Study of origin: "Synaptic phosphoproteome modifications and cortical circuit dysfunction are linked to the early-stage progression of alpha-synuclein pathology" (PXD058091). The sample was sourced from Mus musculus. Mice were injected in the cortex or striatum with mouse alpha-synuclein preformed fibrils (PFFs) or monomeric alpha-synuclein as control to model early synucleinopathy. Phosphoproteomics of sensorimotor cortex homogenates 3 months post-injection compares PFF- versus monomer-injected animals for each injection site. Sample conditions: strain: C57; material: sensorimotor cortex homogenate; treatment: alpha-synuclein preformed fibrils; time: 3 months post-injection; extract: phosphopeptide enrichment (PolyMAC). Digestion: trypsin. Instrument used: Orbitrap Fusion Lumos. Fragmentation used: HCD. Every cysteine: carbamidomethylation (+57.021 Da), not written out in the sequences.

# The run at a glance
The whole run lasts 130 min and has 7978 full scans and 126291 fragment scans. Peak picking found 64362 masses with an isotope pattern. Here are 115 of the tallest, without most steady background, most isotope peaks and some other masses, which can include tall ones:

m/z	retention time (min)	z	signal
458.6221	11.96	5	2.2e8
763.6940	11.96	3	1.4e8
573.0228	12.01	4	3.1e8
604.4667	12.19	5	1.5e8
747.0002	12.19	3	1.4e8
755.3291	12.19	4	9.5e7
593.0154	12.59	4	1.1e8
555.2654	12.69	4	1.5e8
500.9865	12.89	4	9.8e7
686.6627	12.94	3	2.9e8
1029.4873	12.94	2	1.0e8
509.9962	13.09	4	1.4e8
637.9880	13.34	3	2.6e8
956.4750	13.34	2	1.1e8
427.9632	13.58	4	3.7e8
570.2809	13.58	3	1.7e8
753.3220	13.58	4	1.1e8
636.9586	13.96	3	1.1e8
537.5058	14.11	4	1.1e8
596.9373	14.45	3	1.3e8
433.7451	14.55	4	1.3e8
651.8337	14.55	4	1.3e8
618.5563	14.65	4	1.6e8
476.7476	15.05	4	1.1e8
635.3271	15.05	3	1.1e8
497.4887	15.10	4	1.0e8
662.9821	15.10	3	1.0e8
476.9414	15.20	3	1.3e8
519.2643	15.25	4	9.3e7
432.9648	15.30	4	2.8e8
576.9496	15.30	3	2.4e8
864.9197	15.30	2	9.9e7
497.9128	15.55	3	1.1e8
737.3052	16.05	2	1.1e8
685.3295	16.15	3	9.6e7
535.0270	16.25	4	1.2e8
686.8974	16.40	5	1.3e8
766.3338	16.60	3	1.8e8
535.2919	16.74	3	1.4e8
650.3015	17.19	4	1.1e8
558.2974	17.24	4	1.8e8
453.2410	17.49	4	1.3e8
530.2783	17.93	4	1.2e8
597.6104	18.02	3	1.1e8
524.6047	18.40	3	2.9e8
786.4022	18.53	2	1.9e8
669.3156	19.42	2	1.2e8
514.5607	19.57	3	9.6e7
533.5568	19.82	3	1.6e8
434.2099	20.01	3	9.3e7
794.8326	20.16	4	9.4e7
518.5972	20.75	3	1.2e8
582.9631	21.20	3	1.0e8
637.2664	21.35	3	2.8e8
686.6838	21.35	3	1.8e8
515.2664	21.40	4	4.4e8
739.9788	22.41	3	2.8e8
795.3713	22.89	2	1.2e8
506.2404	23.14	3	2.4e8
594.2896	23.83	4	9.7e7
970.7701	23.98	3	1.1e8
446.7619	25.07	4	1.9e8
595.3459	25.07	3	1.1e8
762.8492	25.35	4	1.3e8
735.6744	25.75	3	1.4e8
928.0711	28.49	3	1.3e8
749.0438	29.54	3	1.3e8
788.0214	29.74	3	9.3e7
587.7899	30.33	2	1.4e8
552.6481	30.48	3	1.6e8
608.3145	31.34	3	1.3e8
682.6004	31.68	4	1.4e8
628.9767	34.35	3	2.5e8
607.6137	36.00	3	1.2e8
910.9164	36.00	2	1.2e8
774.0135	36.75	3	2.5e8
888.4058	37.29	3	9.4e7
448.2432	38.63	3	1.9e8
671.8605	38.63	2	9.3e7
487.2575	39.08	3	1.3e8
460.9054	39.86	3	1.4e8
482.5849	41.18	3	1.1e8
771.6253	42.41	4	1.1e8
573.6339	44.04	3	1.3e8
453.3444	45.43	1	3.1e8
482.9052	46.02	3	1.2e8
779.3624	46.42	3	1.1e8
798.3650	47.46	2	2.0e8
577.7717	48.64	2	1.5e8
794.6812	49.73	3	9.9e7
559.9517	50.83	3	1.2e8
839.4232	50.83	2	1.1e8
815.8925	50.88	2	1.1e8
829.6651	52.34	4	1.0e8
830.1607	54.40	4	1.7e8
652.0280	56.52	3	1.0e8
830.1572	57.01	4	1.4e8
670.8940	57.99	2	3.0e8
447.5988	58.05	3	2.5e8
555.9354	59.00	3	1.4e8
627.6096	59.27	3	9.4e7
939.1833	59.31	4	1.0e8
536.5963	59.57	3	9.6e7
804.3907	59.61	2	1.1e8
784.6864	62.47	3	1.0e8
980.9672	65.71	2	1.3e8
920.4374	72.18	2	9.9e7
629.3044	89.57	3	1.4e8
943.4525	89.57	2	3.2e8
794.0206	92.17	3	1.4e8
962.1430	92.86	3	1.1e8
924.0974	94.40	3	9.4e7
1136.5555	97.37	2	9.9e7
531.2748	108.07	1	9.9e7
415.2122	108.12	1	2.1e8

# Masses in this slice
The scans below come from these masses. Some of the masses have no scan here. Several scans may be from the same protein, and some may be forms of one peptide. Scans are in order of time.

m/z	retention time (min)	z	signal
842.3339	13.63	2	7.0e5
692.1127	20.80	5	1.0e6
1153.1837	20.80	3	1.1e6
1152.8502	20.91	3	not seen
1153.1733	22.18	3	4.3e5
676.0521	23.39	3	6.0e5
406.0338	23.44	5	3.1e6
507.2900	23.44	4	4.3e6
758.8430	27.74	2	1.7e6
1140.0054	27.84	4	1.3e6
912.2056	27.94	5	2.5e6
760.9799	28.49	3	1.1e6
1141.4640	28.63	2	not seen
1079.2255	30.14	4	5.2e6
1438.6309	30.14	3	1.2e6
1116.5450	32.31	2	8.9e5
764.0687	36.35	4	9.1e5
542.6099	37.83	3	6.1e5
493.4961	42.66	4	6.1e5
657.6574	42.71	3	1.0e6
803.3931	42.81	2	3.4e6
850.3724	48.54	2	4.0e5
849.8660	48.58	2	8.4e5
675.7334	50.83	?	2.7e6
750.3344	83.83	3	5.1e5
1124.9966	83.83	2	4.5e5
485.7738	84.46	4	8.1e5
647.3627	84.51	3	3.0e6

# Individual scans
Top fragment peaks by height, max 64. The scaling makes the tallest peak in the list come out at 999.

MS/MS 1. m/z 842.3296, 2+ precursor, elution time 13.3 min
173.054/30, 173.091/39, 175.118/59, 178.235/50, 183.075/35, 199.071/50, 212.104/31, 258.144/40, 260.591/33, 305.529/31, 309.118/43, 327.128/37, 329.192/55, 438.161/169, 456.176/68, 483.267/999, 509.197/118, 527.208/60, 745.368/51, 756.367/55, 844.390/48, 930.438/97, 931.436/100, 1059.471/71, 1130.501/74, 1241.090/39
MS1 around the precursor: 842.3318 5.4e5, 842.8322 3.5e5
Ranking:
* EAGS(+79.97)EAESSSADPGPGR, probability 99%
From: Ribosomal RNA processing protein 1 homolog A (Rrp1, P56183)
Fragment ions:
m/z 173.091: a2
m/z 175.118: y1
m/z 183.075: b2-H2O
m/z 212.104: int. GPG
m/z 327.128: b4-H3PO4
m/z 329.192: y3
m/z 456.176: b5-H3PO4
m/z 483.267: y5
m/z 527.208: b6-H3PO4
m/z 756.367: y8
m/z 930.438: y10
m/z 931.436: y10 M+1
m/z 1059.471: y11
m/z 1130.501: y12

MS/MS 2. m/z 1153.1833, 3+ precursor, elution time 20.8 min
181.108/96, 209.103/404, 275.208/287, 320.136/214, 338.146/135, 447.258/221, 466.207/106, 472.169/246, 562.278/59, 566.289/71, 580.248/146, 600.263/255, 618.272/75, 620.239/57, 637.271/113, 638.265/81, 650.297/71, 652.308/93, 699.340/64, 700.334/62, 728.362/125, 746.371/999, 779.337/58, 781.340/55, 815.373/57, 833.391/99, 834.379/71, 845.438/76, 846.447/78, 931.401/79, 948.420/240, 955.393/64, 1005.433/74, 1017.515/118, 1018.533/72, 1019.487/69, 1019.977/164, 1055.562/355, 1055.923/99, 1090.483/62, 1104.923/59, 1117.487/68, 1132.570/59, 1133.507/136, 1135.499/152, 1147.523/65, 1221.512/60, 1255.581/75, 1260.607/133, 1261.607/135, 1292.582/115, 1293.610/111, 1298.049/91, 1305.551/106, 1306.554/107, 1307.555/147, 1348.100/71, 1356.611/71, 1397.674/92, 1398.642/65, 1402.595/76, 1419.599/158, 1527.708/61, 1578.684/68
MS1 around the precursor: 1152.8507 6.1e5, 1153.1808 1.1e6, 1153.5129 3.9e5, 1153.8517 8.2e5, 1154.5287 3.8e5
Ranking:
* HAEQNGPVDGQGDNPGSQAAEHGADTAVPSDGDKK as its M+1 isotope, probability 98%
From: Heat shock 70 kDa protein 4 (Hspa4, Q61316)
Fragment ions:
m/z 181.108: a2
m/z 209.103: b2
m/z 275.208: y2
m/z 320.136: b3-H2O
m/z 338.146: b3
m/z 447.258: y4
m/z 466.207: b4
m/z 472.169: int. PSDGD
m/z 562.278: y5
m/z 580.248: b5
m/z 600.263: int. PSDGDK
m/z 620.239: b6-NH3
m/z 637.271: b6
m/z 699.340: y14^2
m/z 728.362: y7-H2O
m/z 746.371: y7
m/z 815.373: b8-H2O
m/z 833.391: b8
m/z 845.438: y8
m/z 846.447: y8 M+1
m/z 931.401: b9-NH3
m/z 948.420: b9
m/z 1005.433: b10
m/z 1017.515: y10
m/z 1019.487: y21^2
m/z 1133.507: b11
m/z 1260.607: y13
m/z 1261.607: y13 M+1
m/z 1298.049: b27-NH3^2
m/z 1305.551: b13
m/z 1306.554: b27^2
m/z 1397.674: y14
m/z 1419.599: b14

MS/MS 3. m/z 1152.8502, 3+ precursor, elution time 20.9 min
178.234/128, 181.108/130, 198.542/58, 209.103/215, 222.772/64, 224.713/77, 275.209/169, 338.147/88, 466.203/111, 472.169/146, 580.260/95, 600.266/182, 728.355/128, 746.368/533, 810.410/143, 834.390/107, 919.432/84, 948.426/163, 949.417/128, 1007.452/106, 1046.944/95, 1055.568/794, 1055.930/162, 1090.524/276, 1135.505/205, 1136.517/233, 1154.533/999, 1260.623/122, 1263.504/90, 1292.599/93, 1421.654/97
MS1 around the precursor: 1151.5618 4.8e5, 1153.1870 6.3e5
Ranking:
* HAEQNGPVDGQGDNPGSQAAEHGADTAVPSDGDKK, probability 60%
From: Heat shock 70 kDa protein 4 (Hspa4, Q61316), if the peptide is right
Fragment ions:
m/z 181.108: a2
m/z 209.103: b2
m/z 275.209: y2
m/z 338.147: b3
m/z 466.203: b4
m/z 472.169: int. PSDGD
m/z 600.266: int. PSDGDK
m/z 728.355: y7-H2O
m/z 746.368: y7
m/z 948.426: b9
m/z 1260.623: y13

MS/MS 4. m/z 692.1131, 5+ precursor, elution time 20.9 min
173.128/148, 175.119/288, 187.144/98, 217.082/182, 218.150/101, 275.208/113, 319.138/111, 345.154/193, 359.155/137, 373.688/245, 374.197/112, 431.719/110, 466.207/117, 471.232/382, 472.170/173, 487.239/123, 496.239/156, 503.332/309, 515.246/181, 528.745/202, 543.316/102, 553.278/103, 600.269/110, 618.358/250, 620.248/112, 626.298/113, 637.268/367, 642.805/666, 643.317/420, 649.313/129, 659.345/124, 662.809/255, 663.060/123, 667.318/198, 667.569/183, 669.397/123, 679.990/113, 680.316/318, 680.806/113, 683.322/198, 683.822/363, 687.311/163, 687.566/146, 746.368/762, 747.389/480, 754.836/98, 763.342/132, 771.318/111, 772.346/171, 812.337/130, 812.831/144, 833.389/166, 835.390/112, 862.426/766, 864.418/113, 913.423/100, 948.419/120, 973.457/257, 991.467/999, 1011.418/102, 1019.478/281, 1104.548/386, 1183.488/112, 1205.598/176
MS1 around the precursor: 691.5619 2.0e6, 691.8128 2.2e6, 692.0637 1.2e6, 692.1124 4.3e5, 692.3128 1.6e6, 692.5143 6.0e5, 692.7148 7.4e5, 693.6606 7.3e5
Ranking:
* HAEQNGPVDGQGDNPGSQAAEHGADTAVPSDGDKK, probability 60%
From: Heat shock 70 kDa protein 4 (Hspa4, Q61316), if the peptide is right
Fragment ions:
m/z 275.208: y2
m/z 319.138: b6^2
m/z 359.155: b7-NH3^2
m/z 373.688: y7^2
m/z 466.207: b4
m/z 620.248: b6-NH3
m/z 637.268: b6
m/z 649.313: y6
m/z 679.990: y21^3
m/z 746.368: y7
m/z 833.389: b8
m/z 948.419: b9
m/z 1019.478: y21^2

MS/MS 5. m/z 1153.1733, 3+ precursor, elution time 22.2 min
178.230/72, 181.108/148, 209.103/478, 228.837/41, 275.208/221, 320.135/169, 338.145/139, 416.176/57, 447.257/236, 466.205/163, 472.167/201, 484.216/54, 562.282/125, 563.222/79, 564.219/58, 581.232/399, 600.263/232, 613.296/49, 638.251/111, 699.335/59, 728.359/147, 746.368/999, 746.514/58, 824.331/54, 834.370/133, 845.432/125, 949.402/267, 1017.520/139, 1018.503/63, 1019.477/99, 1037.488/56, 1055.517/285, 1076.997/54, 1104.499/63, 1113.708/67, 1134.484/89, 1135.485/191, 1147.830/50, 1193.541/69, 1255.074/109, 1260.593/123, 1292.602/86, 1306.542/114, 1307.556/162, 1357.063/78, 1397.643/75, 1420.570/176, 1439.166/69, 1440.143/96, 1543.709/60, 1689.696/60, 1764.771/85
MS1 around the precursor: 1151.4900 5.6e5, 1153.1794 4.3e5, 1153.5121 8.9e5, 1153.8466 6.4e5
Ranking:
* HAEQN(+0.98)GPVDGQGDNPGSQAAEHGADTAVPSDGDKK, probability 99%
From: Heat shock 70 kDa protein 4 (Hspa4, Q61316)
Fragment ions:
m/z 181.108: a2
m/z 209.103: b2
m/z 275.208: y2
m/z 320.135: b3-H2O
m/z 338.145: b3
m/z 416.176: int. DGDK
m/z 447.257: y4
m/z 466.205: b4
m/z 472.167: int. PSDGD
m/z 562.282: y5
m/z 563.222: b5-H2O
m/z 581.232: b5
m/z 600.263: int. PSDGDK
m/z 638.251: b6
m/z 699.335: y14^2
m/z 728.359: y7-H2O
m/z 746.368: y7
m/z 834.370: b8
m/z 845.432: y8
m/z 949.402: b9
m/z 1017.520: y10
m/z 1019.477: y21^2
m/z 1134.484: b11
m/z 1255.074: y26^2
m/z 1260.593: y13
m/z 1306.542: b13
m/z 1307.556: b13 M+1
m/z 1420.570: b14
m/z 1439.166: y30^2

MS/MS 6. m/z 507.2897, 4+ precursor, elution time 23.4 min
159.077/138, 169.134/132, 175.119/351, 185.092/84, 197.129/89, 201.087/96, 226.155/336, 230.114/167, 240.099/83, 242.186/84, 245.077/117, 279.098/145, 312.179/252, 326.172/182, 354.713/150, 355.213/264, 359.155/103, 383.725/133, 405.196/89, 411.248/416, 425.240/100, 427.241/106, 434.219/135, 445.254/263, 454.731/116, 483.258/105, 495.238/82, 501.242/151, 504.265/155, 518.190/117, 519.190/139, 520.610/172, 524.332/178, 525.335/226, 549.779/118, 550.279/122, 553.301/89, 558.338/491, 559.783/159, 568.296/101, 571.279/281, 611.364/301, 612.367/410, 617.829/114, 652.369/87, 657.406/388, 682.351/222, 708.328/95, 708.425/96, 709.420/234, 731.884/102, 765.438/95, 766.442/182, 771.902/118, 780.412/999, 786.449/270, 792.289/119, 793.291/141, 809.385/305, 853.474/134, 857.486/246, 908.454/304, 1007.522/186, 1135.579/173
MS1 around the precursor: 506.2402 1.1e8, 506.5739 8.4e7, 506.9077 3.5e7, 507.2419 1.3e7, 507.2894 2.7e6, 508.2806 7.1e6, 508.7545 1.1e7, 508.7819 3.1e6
Ranking:
* IKPKPVEVQVVTHHMQR, probability 99%
From: Actin-related protein 3B (Actr3b, Q641P0)
Fragment ions:
m/z 175.119: y1
m/z 242.186: b2
m/z 326.172: int. PVE
m/z 405.196: y6^2
m/z 425.240: int. PVEV
m/z 434.219: y3
m/z 454.731: y7^2
m/z 504.265: y8^2
m/z 520.610: y13^3
m/z 553.301: int. PVEVQ
m/z 559.783: y9-NH3^2
m/z 568.296: y9^2
m/z 571.279: y4
m/z 617.829: y10^2
m/z 652.369: int. PVEVQV
m/z 682.351: y11^2
m/z 731.884: y12^2
m/z 771.902: y13-NH3^2
m/z 780.412: y13^2
m/z 809.385: y6
m/z 908.454: y7
m/z 1007.522: y8
m/z 1135.579: y9
Probable second peptide in the scan: QEYDESGPSIVHR (3+), giving y2 312.179, y3 411.248, y4 524.332, y5 611.364, y7 765.438

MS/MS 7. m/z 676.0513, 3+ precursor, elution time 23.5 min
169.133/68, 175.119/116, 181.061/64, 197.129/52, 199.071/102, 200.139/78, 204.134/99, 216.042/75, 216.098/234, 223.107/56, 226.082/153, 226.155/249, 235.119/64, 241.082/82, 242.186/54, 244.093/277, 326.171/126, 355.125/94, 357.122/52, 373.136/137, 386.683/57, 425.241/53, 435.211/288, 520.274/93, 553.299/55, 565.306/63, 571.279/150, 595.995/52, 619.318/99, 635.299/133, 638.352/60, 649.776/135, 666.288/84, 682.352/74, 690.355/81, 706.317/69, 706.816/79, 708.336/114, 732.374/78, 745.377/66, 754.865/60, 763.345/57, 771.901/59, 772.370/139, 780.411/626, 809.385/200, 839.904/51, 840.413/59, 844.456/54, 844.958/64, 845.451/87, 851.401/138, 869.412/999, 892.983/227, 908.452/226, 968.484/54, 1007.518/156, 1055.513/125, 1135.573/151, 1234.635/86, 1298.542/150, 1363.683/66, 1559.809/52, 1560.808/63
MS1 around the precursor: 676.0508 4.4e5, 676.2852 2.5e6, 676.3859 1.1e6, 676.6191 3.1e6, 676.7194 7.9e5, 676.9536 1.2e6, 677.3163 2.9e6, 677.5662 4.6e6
The same neutral mass as scan 6, in a different charge state and at about the same time. Recurring here: that scan's y1, y4, y6, y7, y8, y9, y11^2 and y13^2.
Ranking:
* IKPKPVEVQVVTHHMQR, probability 99%
From: Actin-related protein 3B (Actr3b, Q641P0)
Fragment ions:
m/z 175.119: y1
m/z 242.186: b2
m/z 326.171: int. PVE
m/z 425.241: int. PVEV
m/z 553.299: int. PVEVQ
m/z 571.279: y4
m/z 638.352: y16^3
m/z 682.352: y11^2
m/z 708.336: y5
m/z 771.901: y13-NH3^2
m/z 780.411: y13^2
m/z 809.385: y6
m/z 844.456: y14^2
m/z 844.958: y14^2 M+1
m/z 892.983: y15^2
m/z 908.452: y7
m/z 1007.518: y8
m/z 1135.573: y9
m/z 1234.635: y10
m/z 1363.683: y11
m/z 1559.809: y13
m/z 1560.808: y13 M+1

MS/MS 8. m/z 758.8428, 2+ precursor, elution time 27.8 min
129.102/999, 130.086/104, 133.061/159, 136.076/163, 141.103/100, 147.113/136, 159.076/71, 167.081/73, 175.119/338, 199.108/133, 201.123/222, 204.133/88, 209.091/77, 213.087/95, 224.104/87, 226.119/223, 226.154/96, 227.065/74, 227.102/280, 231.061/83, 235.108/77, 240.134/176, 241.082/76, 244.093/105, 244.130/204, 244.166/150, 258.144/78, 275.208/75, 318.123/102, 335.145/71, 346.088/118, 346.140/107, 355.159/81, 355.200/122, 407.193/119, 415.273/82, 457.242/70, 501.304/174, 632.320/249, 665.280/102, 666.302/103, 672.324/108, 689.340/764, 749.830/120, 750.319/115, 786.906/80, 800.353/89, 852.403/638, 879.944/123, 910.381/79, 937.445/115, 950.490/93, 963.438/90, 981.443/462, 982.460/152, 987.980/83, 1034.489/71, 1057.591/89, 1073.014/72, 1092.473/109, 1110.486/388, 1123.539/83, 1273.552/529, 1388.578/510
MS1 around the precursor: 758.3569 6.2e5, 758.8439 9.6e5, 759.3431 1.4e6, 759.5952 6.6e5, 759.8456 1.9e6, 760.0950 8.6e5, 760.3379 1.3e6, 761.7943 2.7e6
Ranking:
* KDYEEYGPSICR, probability 99%
From: Actin-related protein 3B (Actr3b, Q641P0)
Fragment ions:
m/z 136.076: immonium Y
m/z 175.119: y1
m/z 201.123: int. SI
m/z 226.119: b2-H2O
m/z 227.102: b2-NH3
m/z 244.130: b2
m/z 318.123: y2-NH3
m/z 355.200: int. GPSI
m/z 407.193: b3
m/z 632.320: y5
m/z 665.280: b5
m/z 689.340: y6
m/z 749.830: precursor-H2O^2
m/z 852.403: y7
m/z 963.438: y8-H2O
m/z 981.443: y8
m/z 1092.473: y9-H2O
m/z 1110.486: y9
m/z 1273.552: y10
m/z 1388.578: y11

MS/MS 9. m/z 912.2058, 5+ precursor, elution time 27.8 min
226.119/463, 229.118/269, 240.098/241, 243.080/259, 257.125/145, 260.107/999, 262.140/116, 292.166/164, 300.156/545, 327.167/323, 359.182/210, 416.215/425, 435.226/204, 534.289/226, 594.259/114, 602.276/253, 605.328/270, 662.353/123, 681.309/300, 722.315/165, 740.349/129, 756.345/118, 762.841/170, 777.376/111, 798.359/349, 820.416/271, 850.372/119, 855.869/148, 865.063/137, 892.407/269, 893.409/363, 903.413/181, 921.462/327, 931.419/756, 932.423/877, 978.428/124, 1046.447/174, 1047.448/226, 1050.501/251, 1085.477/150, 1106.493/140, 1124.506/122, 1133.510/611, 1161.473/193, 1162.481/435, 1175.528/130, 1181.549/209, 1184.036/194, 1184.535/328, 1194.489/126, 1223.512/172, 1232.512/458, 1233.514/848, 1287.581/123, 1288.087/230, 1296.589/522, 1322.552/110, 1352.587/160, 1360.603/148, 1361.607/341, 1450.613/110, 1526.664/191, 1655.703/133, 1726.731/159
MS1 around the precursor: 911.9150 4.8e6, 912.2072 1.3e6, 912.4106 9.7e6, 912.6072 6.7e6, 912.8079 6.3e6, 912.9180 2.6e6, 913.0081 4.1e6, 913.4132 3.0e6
Ranking:
* MQVDQEEPHTEEQQQQPQTPAENKAESEEMETSQAGSKDK, probability 90%
From: Heat shock 70 kDa protein 4 (Hspa4, Q61316)
Fragment ions:
m/z 243.080: b2-NH3
m/z 257.125: int. QAG
m/z 260.107: b2
m/z 262.140: y2
m/z 327.167: int. PQT
m/z 534.289: y5
m/z 605.328: y6
m/z 722.315: int. PHTEEQ
m/z 820.416: y8
m/z 921.462: y9
m/z 1050.501: y10
m/z 1124.506: y21-H2O^2
m/z 1133.510: y21^2
m/z 1175.528: y22-NH3^2
m/z 1181.549: y11
m/z 1184.036: y22^2
m/z 1184.535: y22^2 M+1
m/z 1287.581: y24-H2O^2
m/z 1288.087: y24-NH3^2
m/z 1296.589: y24^2
m/z 1360.603: y25^2
m/z 1526.664: y14
m/z 1655.703: y15
m/z 1726.731: y16
Probable second peptide in the scan: LDAYKADDPTMGEGPDK (2+), giving b2 229.118, b3 300.156, y4 416.215, y6 602.276, b6 662.353, b7 777.376, b8 892.407, y9 931.419, y10 1046.447, y11 1161.473, y12 1232.512

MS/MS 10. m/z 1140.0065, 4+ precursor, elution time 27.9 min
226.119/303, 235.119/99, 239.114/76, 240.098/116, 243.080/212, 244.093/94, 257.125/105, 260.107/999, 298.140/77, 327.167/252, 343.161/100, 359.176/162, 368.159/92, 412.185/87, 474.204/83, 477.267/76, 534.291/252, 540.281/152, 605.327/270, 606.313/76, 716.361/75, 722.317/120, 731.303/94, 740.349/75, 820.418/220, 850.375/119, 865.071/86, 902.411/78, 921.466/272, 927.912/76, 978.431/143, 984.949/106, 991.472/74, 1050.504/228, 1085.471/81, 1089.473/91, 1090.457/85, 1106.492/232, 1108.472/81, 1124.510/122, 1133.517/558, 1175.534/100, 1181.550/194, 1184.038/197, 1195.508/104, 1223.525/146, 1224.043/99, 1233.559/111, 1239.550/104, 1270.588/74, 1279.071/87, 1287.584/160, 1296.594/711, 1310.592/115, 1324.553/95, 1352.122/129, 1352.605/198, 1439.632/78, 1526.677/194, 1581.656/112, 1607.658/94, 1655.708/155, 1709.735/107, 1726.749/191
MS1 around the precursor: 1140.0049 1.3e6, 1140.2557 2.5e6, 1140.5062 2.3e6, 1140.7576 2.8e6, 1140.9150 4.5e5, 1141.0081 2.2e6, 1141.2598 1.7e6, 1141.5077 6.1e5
The same neutral mass as scan 9, in a different charge state and at about the same time. Recurring here: that scan's y10, y11, y14, y15, y16, y21^2, y22^2 and y24^2.
Ranking:
* MQVDQEEPHTEEQQQQPQTPAENKAESEEMETSQAGSKDK, probability 99%
From: Heat shock 70 kDa protein 4 (Hspa4, Q61316)
Fragment ions:
m/z 226.119: int. QP
m/z 235.119: int. PH
m/z 239.114: int. HT
m/z 243.080: b2-NH3
m/z 244.093: int. DQ
m/z 257.125: int. QQ
m/z 260.107: b2
m/z 298.140: int. PAE
m/z 327.167: int. PQT
m/z 343.161: int. QVD
m/z 359.176: b3
m/z 368.159: int. HTE
m/z 412.185: int. PAEN
m/z 474.204: b4
m/z 477.267: y4
m/z 534.291: y5
m/z 540.281: int. PAENK
m/z 605.327: y6
m/z 716.361: y7-NH3
m/z 722.317: int. PHTEEQ
m/z 731.303: b6
m/z 820.418: y8
m/z 921.466: y9
m/z 984.949: y18^2
m/z 1050.504: y10
m/z 1124.510: y21-H2O^2
m/z 1133.517: y21^2
m/z 1175.534: y22-NH3^2
m/z 1181.550: y11
m/z 1184.038: y22^2
m/z 1195.508: b10
m/z 1239.550: y23-NH3^2
m/z 1287.584: y24-H2O^2
m/z 1296.594: y24^2
m/z 1310.592: y12
m/z 1324.553: b11
m/z 1352.122: y25-NH3^2
m/z 1439.632: y13
m/z 1526.677: y14
m/z 1581.656: b13
m/z 1655.708: y15
m/z 1726.749: y16

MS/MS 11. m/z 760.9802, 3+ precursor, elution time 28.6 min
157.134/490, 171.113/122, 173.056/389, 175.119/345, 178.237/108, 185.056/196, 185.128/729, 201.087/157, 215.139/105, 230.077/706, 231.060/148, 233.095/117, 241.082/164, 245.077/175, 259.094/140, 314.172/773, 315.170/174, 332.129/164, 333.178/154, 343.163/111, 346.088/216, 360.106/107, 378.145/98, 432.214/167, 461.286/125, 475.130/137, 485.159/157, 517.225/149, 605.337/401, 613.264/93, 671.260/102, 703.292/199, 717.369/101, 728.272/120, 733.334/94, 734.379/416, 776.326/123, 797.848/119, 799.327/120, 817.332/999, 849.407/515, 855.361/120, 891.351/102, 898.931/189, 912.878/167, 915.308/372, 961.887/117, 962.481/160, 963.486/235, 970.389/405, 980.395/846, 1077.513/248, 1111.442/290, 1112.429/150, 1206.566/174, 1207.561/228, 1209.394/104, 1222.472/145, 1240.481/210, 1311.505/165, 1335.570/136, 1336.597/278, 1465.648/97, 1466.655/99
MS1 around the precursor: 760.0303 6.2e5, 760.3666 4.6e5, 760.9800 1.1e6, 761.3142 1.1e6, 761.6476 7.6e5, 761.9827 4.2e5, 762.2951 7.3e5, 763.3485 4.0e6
Ranking:
* DGGLDDDEEEEDLDEGSGTKR, probability 99%
From: General transcription factor 3C polypeptide 1 (Gtf3c1, Q8K284)
Fragment ions:
m/z 173.056: b2
m/z 175.119: y1
m/z 230.077: b3
m/z 343.163: b4
m/z 346.088: int. DDD
m/z 360.106: int. DDE
m/z 461.286: y4
m/z 475.130: int. DDDE
m/z 605.337: y6
m/z 734.379: y7
m/z 849.407: y8
m/z 962.481: y9
m/z 1077.513: y10
m/z 1206.566: y11
m/z 1207.561: y11 M+1

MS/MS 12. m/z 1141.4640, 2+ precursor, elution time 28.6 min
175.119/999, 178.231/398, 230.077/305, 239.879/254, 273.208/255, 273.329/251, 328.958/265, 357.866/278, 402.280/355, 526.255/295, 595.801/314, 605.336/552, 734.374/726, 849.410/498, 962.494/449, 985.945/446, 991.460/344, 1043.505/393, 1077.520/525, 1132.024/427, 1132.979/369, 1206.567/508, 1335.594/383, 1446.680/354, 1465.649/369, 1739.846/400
Ranking:
* DGGLDDDEEEEDLDEGSGTKR as its M+1 isotope, probability 90%
From: General transcription factor 3C polypeptide 1 (Gtf3c1, Q8K284)
Fragment ions:
m/z 175.119: y1
m/z 230.077: b3
m/z 605.336: y6
m/z 734.374: y7
m/z 849.410: y8
m/z 962.494: y9
m/z 1077.520: y10
m/z 1206.567: y11
m/z 1335.594: y12

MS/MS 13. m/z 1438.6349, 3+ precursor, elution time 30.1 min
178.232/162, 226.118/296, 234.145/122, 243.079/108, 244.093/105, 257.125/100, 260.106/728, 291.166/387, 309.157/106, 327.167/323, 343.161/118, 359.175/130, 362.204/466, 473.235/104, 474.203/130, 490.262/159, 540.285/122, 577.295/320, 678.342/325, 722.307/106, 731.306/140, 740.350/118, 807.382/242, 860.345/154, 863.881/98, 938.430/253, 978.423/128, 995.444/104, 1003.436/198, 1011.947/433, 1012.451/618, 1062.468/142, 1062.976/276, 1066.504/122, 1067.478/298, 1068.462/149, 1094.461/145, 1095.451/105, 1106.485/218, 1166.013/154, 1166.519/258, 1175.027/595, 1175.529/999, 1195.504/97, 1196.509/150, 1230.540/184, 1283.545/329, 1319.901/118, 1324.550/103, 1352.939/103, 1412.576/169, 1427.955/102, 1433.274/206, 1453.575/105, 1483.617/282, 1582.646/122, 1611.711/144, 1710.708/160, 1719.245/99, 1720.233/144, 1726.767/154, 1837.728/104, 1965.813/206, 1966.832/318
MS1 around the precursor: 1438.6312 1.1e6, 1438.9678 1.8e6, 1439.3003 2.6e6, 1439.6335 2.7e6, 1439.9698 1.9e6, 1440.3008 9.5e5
Compared with scan 9, the neutral mass is about 243.11 Da lighter. Recurring here: scan 9's b2. Moved by the same mass: scan 9's y8 to 577.295 (y6 here), y9 to 678.342 (y7 here), y10 to 807.382 (y8 here), y11 to 938.430 (y9 here), y14 to 1283.545 (y12 here).
Ranking:
* MQVDQEEPHTEEQQQQPQTPAENKAESEEMETSQAGSK, probability 99%
From: Heat shock 70 kDa protein 4 (Hspa4, Q61316)
Fragment ions:
m/z 226.118: int. QP
m/z 234.145: y2
m/z 243.079: b2-NH3
m/z 244.093: int. DQ
m/z 257.125: int. QQ
m/z 260.106: b2
m/z 291.166: y3
m/z 309.157: int. PQT-H2O
m/z 327.167: int. PQT
m/z 343.161: int. QVD
m/z 359.175: b3
m/z 362.204: y4
m/z 473.235: y5-NH3
m/z 474.203: b4
m/z 490.262: y5
m/z 577.295: y6
m/z 678.342: y7
m/z 722.307: int. PHTEEQ
m/z 731.306: b6
m/z 807.382: y8
m/z 860.345: b7
m/z 938.430: y9
m/z 1003.436: y19-NH3^2
m/z 1011.947: y19^2
m/z 1012.451: y19^2 M+1
m/z 1062.468: y20^2
m/z 1062.976: y20^2 M+1
m/z 1067.478: y10
m/z 1094.461: b9
m/z 1166.013: y22-H2O^2
m/z 1166.519: y22-NH3^2
m/z 1175.027: y22^2
m/z 1175.529: y22^2 M+1
m/z 1195.504: b10
m/z 1196.509: y11
m/z 1230.540: b21^2
m/z 1283.545: y12
m/z 1324.550: b11
m/z 1412.576: y13
m/z 1453.575: b12
m/z 1483.617: y14
m/z 1611.711: y15
m/z 1719.245: y31-NH3^2
m/z 1965.813: b16
m/z 1966.832: b16 M+1

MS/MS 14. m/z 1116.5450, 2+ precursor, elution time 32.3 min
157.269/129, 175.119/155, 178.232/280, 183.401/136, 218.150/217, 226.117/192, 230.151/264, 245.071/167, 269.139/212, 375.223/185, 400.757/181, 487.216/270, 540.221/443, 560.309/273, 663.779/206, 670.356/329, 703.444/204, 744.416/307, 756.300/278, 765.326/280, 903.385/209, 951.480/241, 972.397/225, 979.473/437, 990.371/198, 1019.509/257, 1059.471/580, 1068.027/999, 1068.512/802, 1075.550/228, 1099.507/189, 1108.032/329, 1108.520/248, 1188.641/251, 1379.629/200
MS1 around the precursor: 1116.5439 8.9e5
Ranking:
* NKEDQYEHLDAADVTKVEK, probability 90%
From: Heat shock 70 kDa protein 4 (Hspa4, Q61316)
Fragment ions:
m/z 226.117: b2-NH3
m/z 375.223: y3
m/z 487.216: b4
m/z 663.779: b11-NH3^2
m/z 703.444: y6
m/z 765.326: b13^2
m/z 1075.550: y10
m/z 1108.032: precursor-NH3^2
m/z 1188.641: y11

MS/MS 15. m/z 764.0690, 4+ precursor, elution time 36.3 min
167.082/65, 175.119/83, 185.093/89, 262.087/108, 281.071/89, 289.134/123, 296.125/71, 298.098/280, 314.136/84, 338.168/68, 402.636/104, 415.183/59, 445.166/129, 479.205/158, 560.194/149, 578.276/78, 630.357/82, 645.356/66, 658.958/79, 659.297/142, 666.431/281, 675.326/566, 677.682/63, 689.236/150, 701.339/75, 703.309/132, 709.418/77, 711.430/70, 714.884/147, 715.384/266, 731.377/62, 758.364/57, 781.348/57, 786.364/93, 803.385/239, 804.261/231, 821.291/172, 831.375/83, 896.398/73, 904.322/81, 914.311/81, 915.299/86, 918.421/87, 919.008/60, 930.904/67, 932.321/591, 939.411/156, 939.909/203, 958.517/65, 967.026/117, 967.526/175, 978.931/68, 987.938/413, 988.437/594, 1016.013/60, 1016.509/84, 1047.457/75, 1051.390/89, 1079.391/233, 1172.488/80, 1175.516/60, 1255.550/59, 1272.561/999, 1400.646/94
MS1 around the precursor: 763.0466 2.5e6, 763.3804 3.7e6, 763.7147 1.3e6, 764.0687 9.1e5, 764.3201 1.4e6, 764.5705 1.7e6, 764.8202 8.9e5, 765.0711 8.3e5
Ranking:
* CHFDEDQFPSETCKPQEDQPVCSGR, probability 99%
From: Integrin beta-8 (Itgb8, Q0VBD0)
Fragment ions:
m/z 167.082: int. PS-H2O
m/z 175.119: y1
m/z 185.093: int. PS
m/z 262.087: int. TC
m/z 289.134: int. CK
m/z 296.125: int. PSE-H2O
m/z 298.098: b2
m/z 314.136: int. PSE
m/z 338.168: y6^2
m/z 402.636: b6^2
m/z 415.183: int. PSET
m/z 445.166: b3
m/z 479.205: y4
m/z 560.194: b4
m/z 578.276: y5
m/z 658.958: y17^3
m/z 659.297: y17^3 M+1
m/z 675.326: y6
m/z 689.236: b5
m/z 703.309: int. PSETCK
m/z 786.364: y7-NH3
m/z 803.385: y7
m/z 804.261: b6
m/z 831.375: y14^2
m/z 904.322: a7
m/z 914.311: b7-H2O
m/z 915.299: b7-NH3
m/z 930.904: y16-NH3^2
m/z 932.321: b7
m/z 939.411: y16^2
m/z 939.909: y16^2 M+1
m/z 978.931: y17-H2O^2
m/z 987.938: y17^2
m/z 988.437: y17^2 M+1
m/z 1047.457: y9
m/z 1051.390: a8
m/z 1079.391: b8
m/z 1175.516: y10
m/z 1255.550: y11-NH3
m/z 1272.561: y11

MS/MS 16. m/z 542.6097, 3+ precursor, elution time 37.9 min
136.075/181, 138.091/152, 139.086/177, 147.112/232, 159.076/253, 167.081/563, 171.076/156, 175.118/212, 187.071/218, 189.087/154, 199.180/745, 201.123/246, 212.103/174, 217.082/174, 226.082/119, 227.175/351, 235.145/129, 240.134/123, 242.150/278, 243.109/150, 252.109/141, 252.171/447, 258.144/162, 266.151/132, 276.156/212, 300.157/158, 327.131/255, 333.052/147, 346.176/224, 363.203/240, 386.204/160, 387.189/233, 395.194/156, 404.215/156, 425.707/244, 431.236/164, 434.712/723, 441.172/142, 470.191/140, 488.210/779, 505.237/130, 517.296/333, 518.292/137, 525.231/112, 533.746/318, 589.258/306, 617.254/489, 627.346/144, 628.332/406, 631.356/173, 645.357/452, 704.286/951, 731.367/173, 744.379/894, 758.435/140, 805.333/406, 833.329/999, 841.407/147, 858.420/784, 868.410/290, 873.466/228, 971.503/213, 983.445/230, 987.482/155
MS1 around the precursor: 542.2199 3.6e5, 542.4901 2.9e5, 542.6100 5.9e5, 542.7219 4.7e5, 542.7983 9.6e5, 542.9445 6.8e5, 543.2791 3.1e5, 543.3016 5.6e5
Ranking:
* DAIQNPNDIQLQEK, probability 99%
From: CYFIP-related Rac1 interactor A (Cyria, Q8BHZ0)
Fragment ions:
m/z 147.112: y1
m/z 159.076: a2
m/z 187.071: b2
m/z 258.144: y2-H2O
m/z 276.156: y2
m/z 300.157: b3
m/z 386.204: y3-H2O
m/z 387.189: y3-NH3
m/z 404.215: y3
m/z 517.296: y4
m/z 525.231: b5-NH3
m/z 627.346: y5-H2O
m/z 628.332: y5-NH3
m/z 645.357: y5
m/z 758.435: y6
m/z 873.466: y7

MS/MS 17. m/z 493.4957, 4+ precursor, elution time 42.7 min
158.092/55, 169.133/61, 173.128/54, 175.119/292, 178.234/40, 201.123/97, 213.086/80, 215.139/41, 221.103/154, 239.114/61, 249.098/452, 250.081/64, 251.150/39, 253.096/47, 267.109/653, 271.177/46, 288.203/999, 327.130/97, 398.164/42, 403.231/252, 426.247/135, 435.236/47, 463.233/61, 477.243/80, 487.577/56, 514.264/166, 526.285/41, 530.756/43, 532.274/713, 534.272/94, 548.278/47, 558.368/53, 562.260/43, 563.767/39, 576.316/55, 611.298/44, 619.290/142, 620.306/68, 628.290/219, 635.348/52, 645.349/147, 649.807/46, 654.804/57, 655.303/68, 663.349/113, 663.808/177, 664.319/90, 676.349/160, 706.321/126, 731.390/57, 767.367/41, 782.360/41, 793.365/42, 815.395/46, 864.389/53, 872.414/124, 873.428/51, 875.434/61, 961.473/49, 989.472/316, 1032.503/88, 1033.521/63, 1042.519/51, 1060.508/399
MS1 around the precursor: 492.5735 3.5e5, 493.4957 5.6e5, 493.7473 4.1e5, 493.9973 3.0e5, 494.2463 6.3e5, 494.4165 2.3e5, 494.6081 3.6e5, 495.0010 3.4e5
Ranking:
* EHPVIESHPDNALEDLR, probability 99%
From: NEDD8-activating enzyme E1 regulatory subunit (Nae1, Q8VBW6)
Fragment ions:
m/z 158.092: y1-NH3
m/z 175.119: y1
m/z 213.086: int. PD
m/z 239.114: a2
m/z 249.098: b2-H2O
m/z 267.109: b2
m/z 271.177: y2-NH3
m/z 288.203: y2
m/z 327.130: int. PDN
m/z 403.231: y3
m/z 435.236: a4
m/z 463.233: b4
m/z 514.264: y4-H2O
m/z 526.285: int. PVIES
m/z 532.274: y4
m/z 562.260: b10-H2O^2
m/z 576.316: b5
m/z 619.290: b11-H2O^2
m/z 628.290: b11^2
m/z 654.804: b12-H2O^2
m/z 655.303: b12-H2O^2 M+1
m/z 663.349: int. PVIESH
m/z 663.808: b12^2
m/z 1042.519: y9

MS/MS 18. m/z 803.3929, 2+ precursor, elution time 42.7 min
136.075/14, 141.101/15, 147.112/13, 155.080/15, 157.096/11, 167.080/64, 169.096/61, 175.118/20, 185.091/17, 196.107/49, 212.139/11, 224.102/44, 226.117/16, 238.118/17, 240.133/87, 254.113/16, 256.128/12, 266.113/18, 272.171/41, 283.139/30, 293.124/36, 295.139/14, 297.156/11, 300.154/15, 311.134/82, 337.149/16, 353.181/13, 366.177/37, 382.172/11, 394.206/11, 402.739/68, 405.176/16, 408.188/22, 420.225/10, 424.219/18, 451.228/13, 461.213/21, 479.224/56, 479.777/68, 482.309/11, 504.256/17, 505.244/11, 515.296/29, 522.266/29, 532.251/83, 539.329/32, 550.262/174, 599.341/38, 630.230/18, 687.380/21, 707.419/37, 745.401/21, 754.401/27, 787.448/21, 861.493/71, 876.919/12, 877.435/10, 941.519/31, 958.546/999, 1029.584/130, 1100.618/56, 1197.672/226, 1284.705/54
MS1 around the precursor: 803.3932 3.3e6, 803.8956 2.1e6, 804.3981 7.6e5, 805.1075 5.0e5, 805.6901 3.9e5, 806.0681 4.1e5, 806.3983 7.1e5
Ranking:
* GS(+79.97)PSPAAPGPPAGPLPR, probability 95%
* GSPS(+79.97)PAAPGPPAGPLPR, probability 5%
Localization is not certain.
From: Isoform 2 of Capping protein, Arp2/3 and myosin-I linker protein 2 (Carmil2, Q3V3V9-2) (or a close relative)
Fragment ions under the best match:
m/z 141.101: int. PA-CO
m/z 155.080: int. PG
m/z 157.096: int. PS-CO
m/z 167.080: int. PS-H2O
m/z 169.096: int. PA
m/z 175.118: y1
m/z 185.091: int. PS
m/z 224.102: b3-H3PO4
m/z 226.117: int. APG
m/z 238.118: int. SPA-H2O
m/z 240.133: int. PAA
m/z 256.128: int. SPA
m/z 272.171: y2
m/z 297.156: int. AAPG
m/z 311.134: b4-H3PO4
m/z 353.181: int. PSPA
m/z 394.206: int. PAAPG
m/z 402.739: y8^2
m/z 408.188: b5-H3PO4
m/z 420.225: int. PGPPA
m/z 424.219: int. PSPAA
m/z 479.224: b6-H3PO4
m/z 479.777: y10^2
m/z 482.309: y4
m/z 515.296: y11^2
m/z 539.329: y5
m/z 550.262: b7-H3PO4
m/z 599.341: y13^2
m/z 630.230: b7-H2O
m/z 707.419: y7
m/z 754.401: precursor-H3PO4^2
m/z 787.448: y8-NH3
m/z 861.493: y9
m/z 941.519: y10-NH3
m/z 958.546: y10
m/z 1029.584: y11
m/z 1100.618: y12
m/z 1197.672: y13
m/z 1284.705: y14

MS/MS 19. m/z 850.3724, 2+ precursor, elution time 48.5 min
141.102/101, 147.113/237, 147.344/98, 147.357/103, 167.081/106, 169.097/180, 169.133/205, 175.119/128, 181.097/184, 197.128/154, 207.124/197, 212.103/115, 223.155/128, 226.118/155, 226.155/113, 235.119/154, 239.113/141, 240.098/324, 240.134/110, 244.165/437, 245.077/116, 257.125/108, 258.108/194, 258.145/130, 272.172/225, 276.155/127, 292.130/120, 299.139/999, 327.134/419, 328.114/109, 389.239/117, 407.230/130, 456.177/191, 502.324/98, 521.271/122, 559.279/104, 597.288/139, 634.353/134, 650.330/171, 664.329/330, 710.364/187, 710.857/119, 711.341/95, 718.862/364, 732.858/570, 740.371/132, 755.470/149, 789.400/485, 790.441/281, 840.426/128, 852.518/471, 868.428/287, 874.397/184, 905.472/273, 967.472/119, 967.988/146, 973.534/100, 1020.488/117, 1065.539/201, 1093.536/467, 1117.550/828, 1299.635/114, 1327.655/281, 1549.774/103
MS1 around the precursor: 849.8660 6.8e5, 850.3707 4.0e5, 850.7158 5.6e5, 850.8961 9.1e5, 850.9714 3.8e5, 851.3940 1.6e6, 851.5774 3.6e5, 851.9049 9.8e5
Ranking:
* EDTSSCS(+79.97)PPGVLLEK as its M+1 isotope, probability 25%
* EDTSS(+79.97)CSPPGVLLEK as its M+1 isotope, probability 25%
* EDTS(+79.97)SCSPPGVLLEK as its M+1 isotope, probability 20%
* EDT(+79.97)SSCSPPGVLLEK as its M+1 isotope, probability 15%
Localization is not certain.
From: Rho GTPase-activating protein 39 (Arhgap39, P59281)
Fragment ions under the best match:
m/z 147.113: y1
m/z 245.077: b2
m/z 258.145: y2-H2O
m/z 276.155: y2
m/z 328.114: b3-H2O
m/z 389.239: y3
m/z 502.324: y4
m/z 755.470: y7
m/z 852.518: y8

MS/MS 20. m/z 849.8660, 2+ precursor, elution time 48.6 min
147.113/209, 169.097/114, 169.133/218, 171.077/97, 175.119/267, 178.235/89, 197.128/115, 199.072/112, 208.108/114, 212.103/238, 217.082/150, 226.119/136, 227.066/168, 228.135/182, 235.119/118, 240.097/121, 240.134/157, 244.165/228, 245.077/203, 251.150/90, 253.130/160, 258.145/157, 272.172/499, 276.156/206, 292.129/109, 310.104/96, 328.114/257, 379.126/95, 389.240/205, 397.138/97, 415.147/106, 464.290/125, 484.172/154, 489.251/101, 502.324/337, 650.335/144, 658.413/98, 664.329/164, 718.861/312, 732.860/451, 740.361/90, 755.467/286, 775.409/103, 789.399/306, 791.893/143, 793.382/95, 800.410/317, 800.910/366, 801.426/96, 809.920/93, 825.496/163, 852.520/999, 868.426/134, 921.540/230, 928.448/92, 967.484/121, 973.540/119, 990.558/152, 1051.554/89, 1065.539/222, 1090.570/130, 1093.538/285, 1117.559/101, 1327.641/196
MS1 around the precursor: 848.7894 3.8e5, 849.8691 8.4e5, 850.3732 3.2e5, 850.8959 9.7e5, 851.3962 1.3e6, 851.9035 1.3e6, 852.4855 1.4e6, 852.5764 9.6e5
Ranking:
* EDTSSCS(+79.97)PPGVLLEK, probability 90%
From: Rho GTPase-activating protein 39 (Arhgap39, P59281)
Fragment ions:
m/z 147.113: y1
m/z 217.082: a2
m/z 227.066: b2-H2O
m/z 245.077: b2
m/z 258.145: y2-H2O
m/z 276.156: y2
m/z 328.114: b3-H2O
m/z 389.240: y3
m/z 415.147: b4-H2O
m/z 464.290: int. PPGVL
m/z 502.324: y4
m/z 658.413: y6
m/z 755.467: y7
m/z 852.520: y8
m/z 921.540: y9-H3PO4

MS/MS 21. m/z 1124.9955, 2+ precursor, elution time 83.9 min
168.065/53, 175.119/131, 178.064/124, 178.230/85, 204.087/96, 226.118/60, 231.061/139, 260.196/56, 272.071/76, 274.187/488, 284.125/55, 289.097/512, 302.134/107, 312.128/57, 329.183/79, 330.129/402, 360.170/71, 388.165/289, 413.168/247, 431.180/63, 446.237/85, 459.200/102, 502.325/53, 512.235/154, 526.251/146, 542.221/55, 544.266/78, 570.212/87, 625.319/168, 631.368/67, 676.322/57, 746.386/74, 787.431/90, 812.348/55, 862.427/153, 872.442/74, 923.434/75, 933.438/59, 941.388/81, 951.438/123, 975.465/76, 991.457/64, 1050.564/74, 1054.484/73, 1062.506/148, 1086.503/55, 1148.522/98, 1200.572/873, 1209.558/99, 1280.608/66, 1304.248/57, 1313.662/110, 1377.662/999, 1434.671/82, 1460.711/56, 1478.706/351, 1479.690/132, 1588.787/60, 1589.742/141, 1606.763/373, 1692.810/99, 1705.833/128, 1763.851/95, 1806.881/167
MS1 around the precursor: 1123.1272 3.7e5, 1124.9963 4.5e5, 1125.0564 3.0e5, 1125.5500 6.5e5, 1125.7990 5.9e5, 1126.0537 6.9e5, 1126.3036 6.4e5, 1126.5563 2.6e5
Ranking:
* CQVAFS(+79.97)YLPQNDDELELK, probability 99%
From: SH3 domain-containing kinase-binding protein 1 (Sh3kbp1, Q8R550)
Fragment ions:
m/z 260.196: y2
m/z 272.071: b2-NH3
m/z 289.097: b2
m/z 360.170: a3
m/z 388.165: b3
m/z 446.237: int. QVAF
m/z 459.200: b4
m/z 502.325: y4
m/z 570.212: int. PQNDD
m/z 631.368: y5
m/z 746.386: y6
m/z 951.438: b8-H3PO4
m/z 975.465: y8
m/z 1086.503: y9-NH3
m/z 1200.572: y10
m/z 1313.662: y11
m/z 1692.810: y14-H3PO4
m/z 1763.851: y15-H3PO4

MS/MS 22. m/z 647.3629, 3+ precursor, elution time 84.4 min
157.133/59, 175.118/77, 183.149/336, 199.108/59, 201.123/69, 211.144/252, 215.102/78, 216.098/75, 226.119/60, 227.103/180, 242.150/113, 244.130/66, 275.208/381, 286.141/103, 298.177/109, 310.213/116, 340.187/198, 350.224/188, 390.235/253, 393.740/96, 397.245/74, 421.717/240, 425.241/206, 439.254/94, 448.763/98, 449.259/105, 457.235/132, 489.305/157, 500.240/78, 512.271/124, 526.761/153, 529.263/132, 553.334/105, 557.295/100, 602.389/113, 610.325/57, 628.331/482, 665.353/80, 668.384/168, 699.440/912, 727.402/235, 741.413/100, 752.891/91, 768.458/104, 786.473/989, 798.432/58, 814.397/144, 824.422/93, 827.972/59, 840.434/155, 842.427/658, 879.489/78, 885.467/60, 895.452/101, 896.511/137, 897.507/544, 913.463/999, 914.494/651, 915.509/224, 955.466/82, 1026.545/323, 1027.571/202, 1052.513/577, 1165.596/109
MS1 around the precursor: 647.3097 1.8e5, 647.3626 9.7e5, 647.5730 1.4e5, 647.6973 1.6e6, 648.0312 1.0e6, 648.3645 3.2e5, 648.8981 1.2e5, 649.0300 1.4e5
Ranking:
* DGLKDVVDALQSPLVDKK, probability 99%
From: Acyl-coenzyme A thioesterase 1 (Acot1, O55137)
Fragment ions:
m/z 183.149: int. PL-CO
m/z 199.108: b4-NH3^2
m/z 211.144: int. PL
m/z 215.102: int. DV
m/z 216.098: int. QS
m/z 242.150: int. LQ
m/z 244.130: int. KD
m/z 275.208: y2
m/z 286.141: b3
m/z 298.177: int. SPL
m/z 310.213: int. PLV
m/z 350.224: y6^2
m/z 390.235: y3
m/z 393.740: y7^2
m/z 397.245: int. SPLV
m/z 421.717: b8^2
m/z 425.241: int. PLVD
m/z 448.763: y8-H2O^2
m/z 449.259: y8-NH3^2
m/z 457.235: b9^2
m/z 489.305: y4
m/z 529.263: b5
m/z 553.334: int. PLVDK
m/z 602.389: y5
m/z 610.325: b6-H2O
m/z 628.331: b6
m/z 699.440: y6
m/z 727.402: b7
m/z 768.458: y7-H2O
m/z 786.473: y7
m/z 824.422: b8-H2O
m/z 827.972: y15^2
m/z 842.427: b8
m/z 885.467: a9
m/z 895.452: b9-H2O
m/z 897.507: y8-NH3
m/z 913.463: b9
m/z 1026.545: b10

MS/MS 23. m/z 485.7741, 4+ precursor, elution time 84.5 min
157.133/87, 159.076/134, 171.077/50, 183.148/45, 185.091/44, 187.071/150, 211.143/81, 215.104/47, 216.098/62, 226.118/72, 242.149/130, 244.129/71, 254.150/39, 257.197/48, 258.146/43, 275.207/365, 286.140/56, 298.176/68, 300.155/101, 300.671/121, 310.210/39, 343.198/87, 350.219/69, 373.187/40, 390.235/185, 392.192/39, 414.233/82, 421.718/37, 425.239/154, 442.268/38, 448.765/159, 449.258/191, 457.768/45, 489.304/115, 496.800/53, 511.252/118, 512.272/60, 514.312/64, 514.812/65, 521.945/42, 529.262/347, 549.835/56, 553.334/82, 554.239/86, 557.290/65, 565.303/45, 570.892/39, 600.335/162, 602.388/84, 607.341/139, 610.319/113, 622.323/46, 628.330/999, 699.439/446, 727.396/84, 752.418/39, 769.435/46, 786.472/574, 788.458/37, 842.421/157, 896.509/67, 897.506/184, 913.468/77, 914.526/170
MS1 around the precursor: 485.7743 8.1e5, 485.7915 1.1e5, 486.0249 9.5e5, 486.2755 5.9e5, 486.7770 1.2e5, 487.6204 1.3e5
Same neutral mass as scan 22, at another charge and at about the same time. The peaks in common include that scan's b9, y2, y3, y4, y5, y6, y6^2 and y7.
Ranking:
* DGLKDVVDALQSPLVDKK, probability 99%
From: Acyl-coenzyme A thioesterase 1 (Acot1, O55137)
Fragment ions:
m/z 159.076: int. DA-CO
m/z 183.148: int. PL-CO
m/z 185.091: int. SP
m/z 187.071: int. DA
m/z 211.143: int. PL
m/z 215.104: int. DV
m/z 216.098: int. QS
m/z 242.149: int. LQ
m/z 244.129: int. KD
m/z 257.197: y2-H2O
m/z 258.146: a3
m/z 275.207: y2
m/z 286.140: b3
m/z 298.176: int. SPL
m/z 300.155: int. DAL
m/z 310.210: int. PLV
m/z 343.198: int. KDV
m/z 350.219: y6^2
m/z 390.235: y3
m/z 414.233: b4
m/z 421.718: b8^2
m/z 425.239: int. PLVD
m/z 442.268: int. KDVV
m/z 448.765: y8-H2O^2
m/z 449.258: y8-NH3^2
m/z 457.768: y8^2
m/z 489.304: y4
m/z 511.252: b5-H2O
m/z 514.312: y9^2
m/z 514.812: y9^2 M+1
m/z 529.262: b5
m/z 549.835: y10^2
m/z 553.334: int. PLVDK
m/z 600.335: a6
m/z 602.388: y5
m/z 607.341: y11^2
m/z 610.319: b6-H2O
m/z 628.330: b6
m/z 699.439: y6
m/z 727.396: b7
m/z 769.435: y7-NH3
m/z 786.472: y7
m/z 842.421: b8
m/z 896.509: y8-H2O
m/z 897.506: y8-NH3
m/z 913.468: b9
m/z 914.526: y8

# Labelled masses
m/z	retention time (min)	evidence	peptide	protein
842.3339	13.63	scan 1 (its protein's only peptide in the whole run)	EAGS(+79.97)EAESSSADPGPGR	Rrp1 (rests on one peptide)
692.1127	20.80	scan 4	HAEQNGPVDGQGDNPGSQAAEHGADTAVPSDGDKK (uncertain)	Hspa4, if the peptide is right
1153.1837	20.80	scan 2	HAEQNGPVDGQGDNPGSQAAEHGADTAVPSDGDKK as its M+1 isotope	Hspa4
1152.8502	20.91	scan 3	HAEQNGPVDGQGDNPGSQAAEHGADTAVPSDGDKK (uncertain)	Hspa4, if the peptide is right
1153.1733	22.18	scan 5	HAEQN(+0.98)GPVDGQGDNPGSQAAEHGADTAVPSDGDKK	Hspa4
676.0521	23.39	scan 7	IKPKPVEVQVVTHHMQR	Actr3b
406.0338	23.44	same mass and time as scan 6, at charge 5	IKPKPVEVQVVTHHMQR	Actr3b
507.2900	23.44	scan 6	IKPKPVEVQVVTHHMQR	Actr3b
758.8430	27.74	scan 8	KDYEEYGPSICR	Actr3b
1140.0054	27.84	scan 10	MQVDQEEPHTEEQQQQPQTPAENKAESEEMETSQAGSKDK	Hspa4
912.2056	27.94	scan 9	MQVDQEEPHTEEQQQQPQTPAENKAESEEMETSQAGSKDK	Hspa4
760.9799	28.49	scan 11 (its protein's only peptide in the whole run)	DGGLDDDEEEEDLDEGSGTKR	Gtf3c1 (rests on one peptide)
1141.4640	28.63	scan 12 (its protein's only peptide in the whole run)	DGGLDDDEEEEDLDEGSGTKR as its M+1 isotope	Gtf3c1 (rests on one peptide)
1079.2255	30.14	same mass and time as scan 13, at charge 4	MQVDQEEPHTEEQQQQPQTPAENKAESEEMETSQAGSK	Hspa4
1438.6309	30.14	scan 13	MQVDQEEPHTEEQQQQPQTPAENKAESEEMETSQAGSK	Hspa4
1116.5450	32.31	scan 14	NKEDQYEHLDAADVTKVEK	Hspa4
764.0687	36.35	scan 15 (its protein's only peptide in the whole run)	CHFDEDQFPSETCKPQEDQPVCSGR	Itgb8 (rests on one peptide)
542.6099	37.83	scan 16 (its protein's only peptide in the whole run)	DAIQNPNDIQLQEK	Cyria (rests on one peptide)
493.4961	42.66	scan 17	EHPVIESHPDNALEDLR	Nae1
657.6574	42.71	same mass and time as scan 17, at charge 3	EHPVIESHPDNALEDLR	Nae1
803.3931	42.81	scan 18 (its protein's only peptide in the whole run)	GS(+79.97)PSPAAPGPPAGPLPR (site uncertain)	Carmil2 (or a close relative) (rests on one peptide)
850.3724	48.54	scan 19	EDTSSCS(+79.97)PPGVLLEK as its M+1 isotope (site uncertain)	Arhgap39
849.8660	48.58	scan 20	EDTSSCS(+79.97)PPGVLLEK	Arhgap39
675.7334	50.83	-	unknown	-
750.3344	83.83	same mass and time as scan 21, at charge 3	CQVAFS(+79.97)YLPQNDDELELK	Sh3kbp1
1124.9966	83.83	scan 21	CQVAFS(+79.97)YLPQNDDELELK	Sh3kbp1
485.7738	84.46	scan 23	DGLKDVVDALQSPLVDKK	Acot1
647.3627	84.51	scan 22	DGLKDVVDALQSPLVDKK	Acot1

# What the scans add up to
- Scans 2, 5, 9, 10, 13 and 14: 4 peptides of Heat shock 70 kDa protein 4 (Hspa4, Q61316). These scans cover residues 522-561, 719-737 and 800-834 of its 841 residues. Scans 3 and 4 may belong here too.
- Scans 6, 7 and 8: 2 peptides of Actin-related protein 3B (Actr3b, Q641P0). These scans cover residues 358-374 and 398-409 of its 418 residues.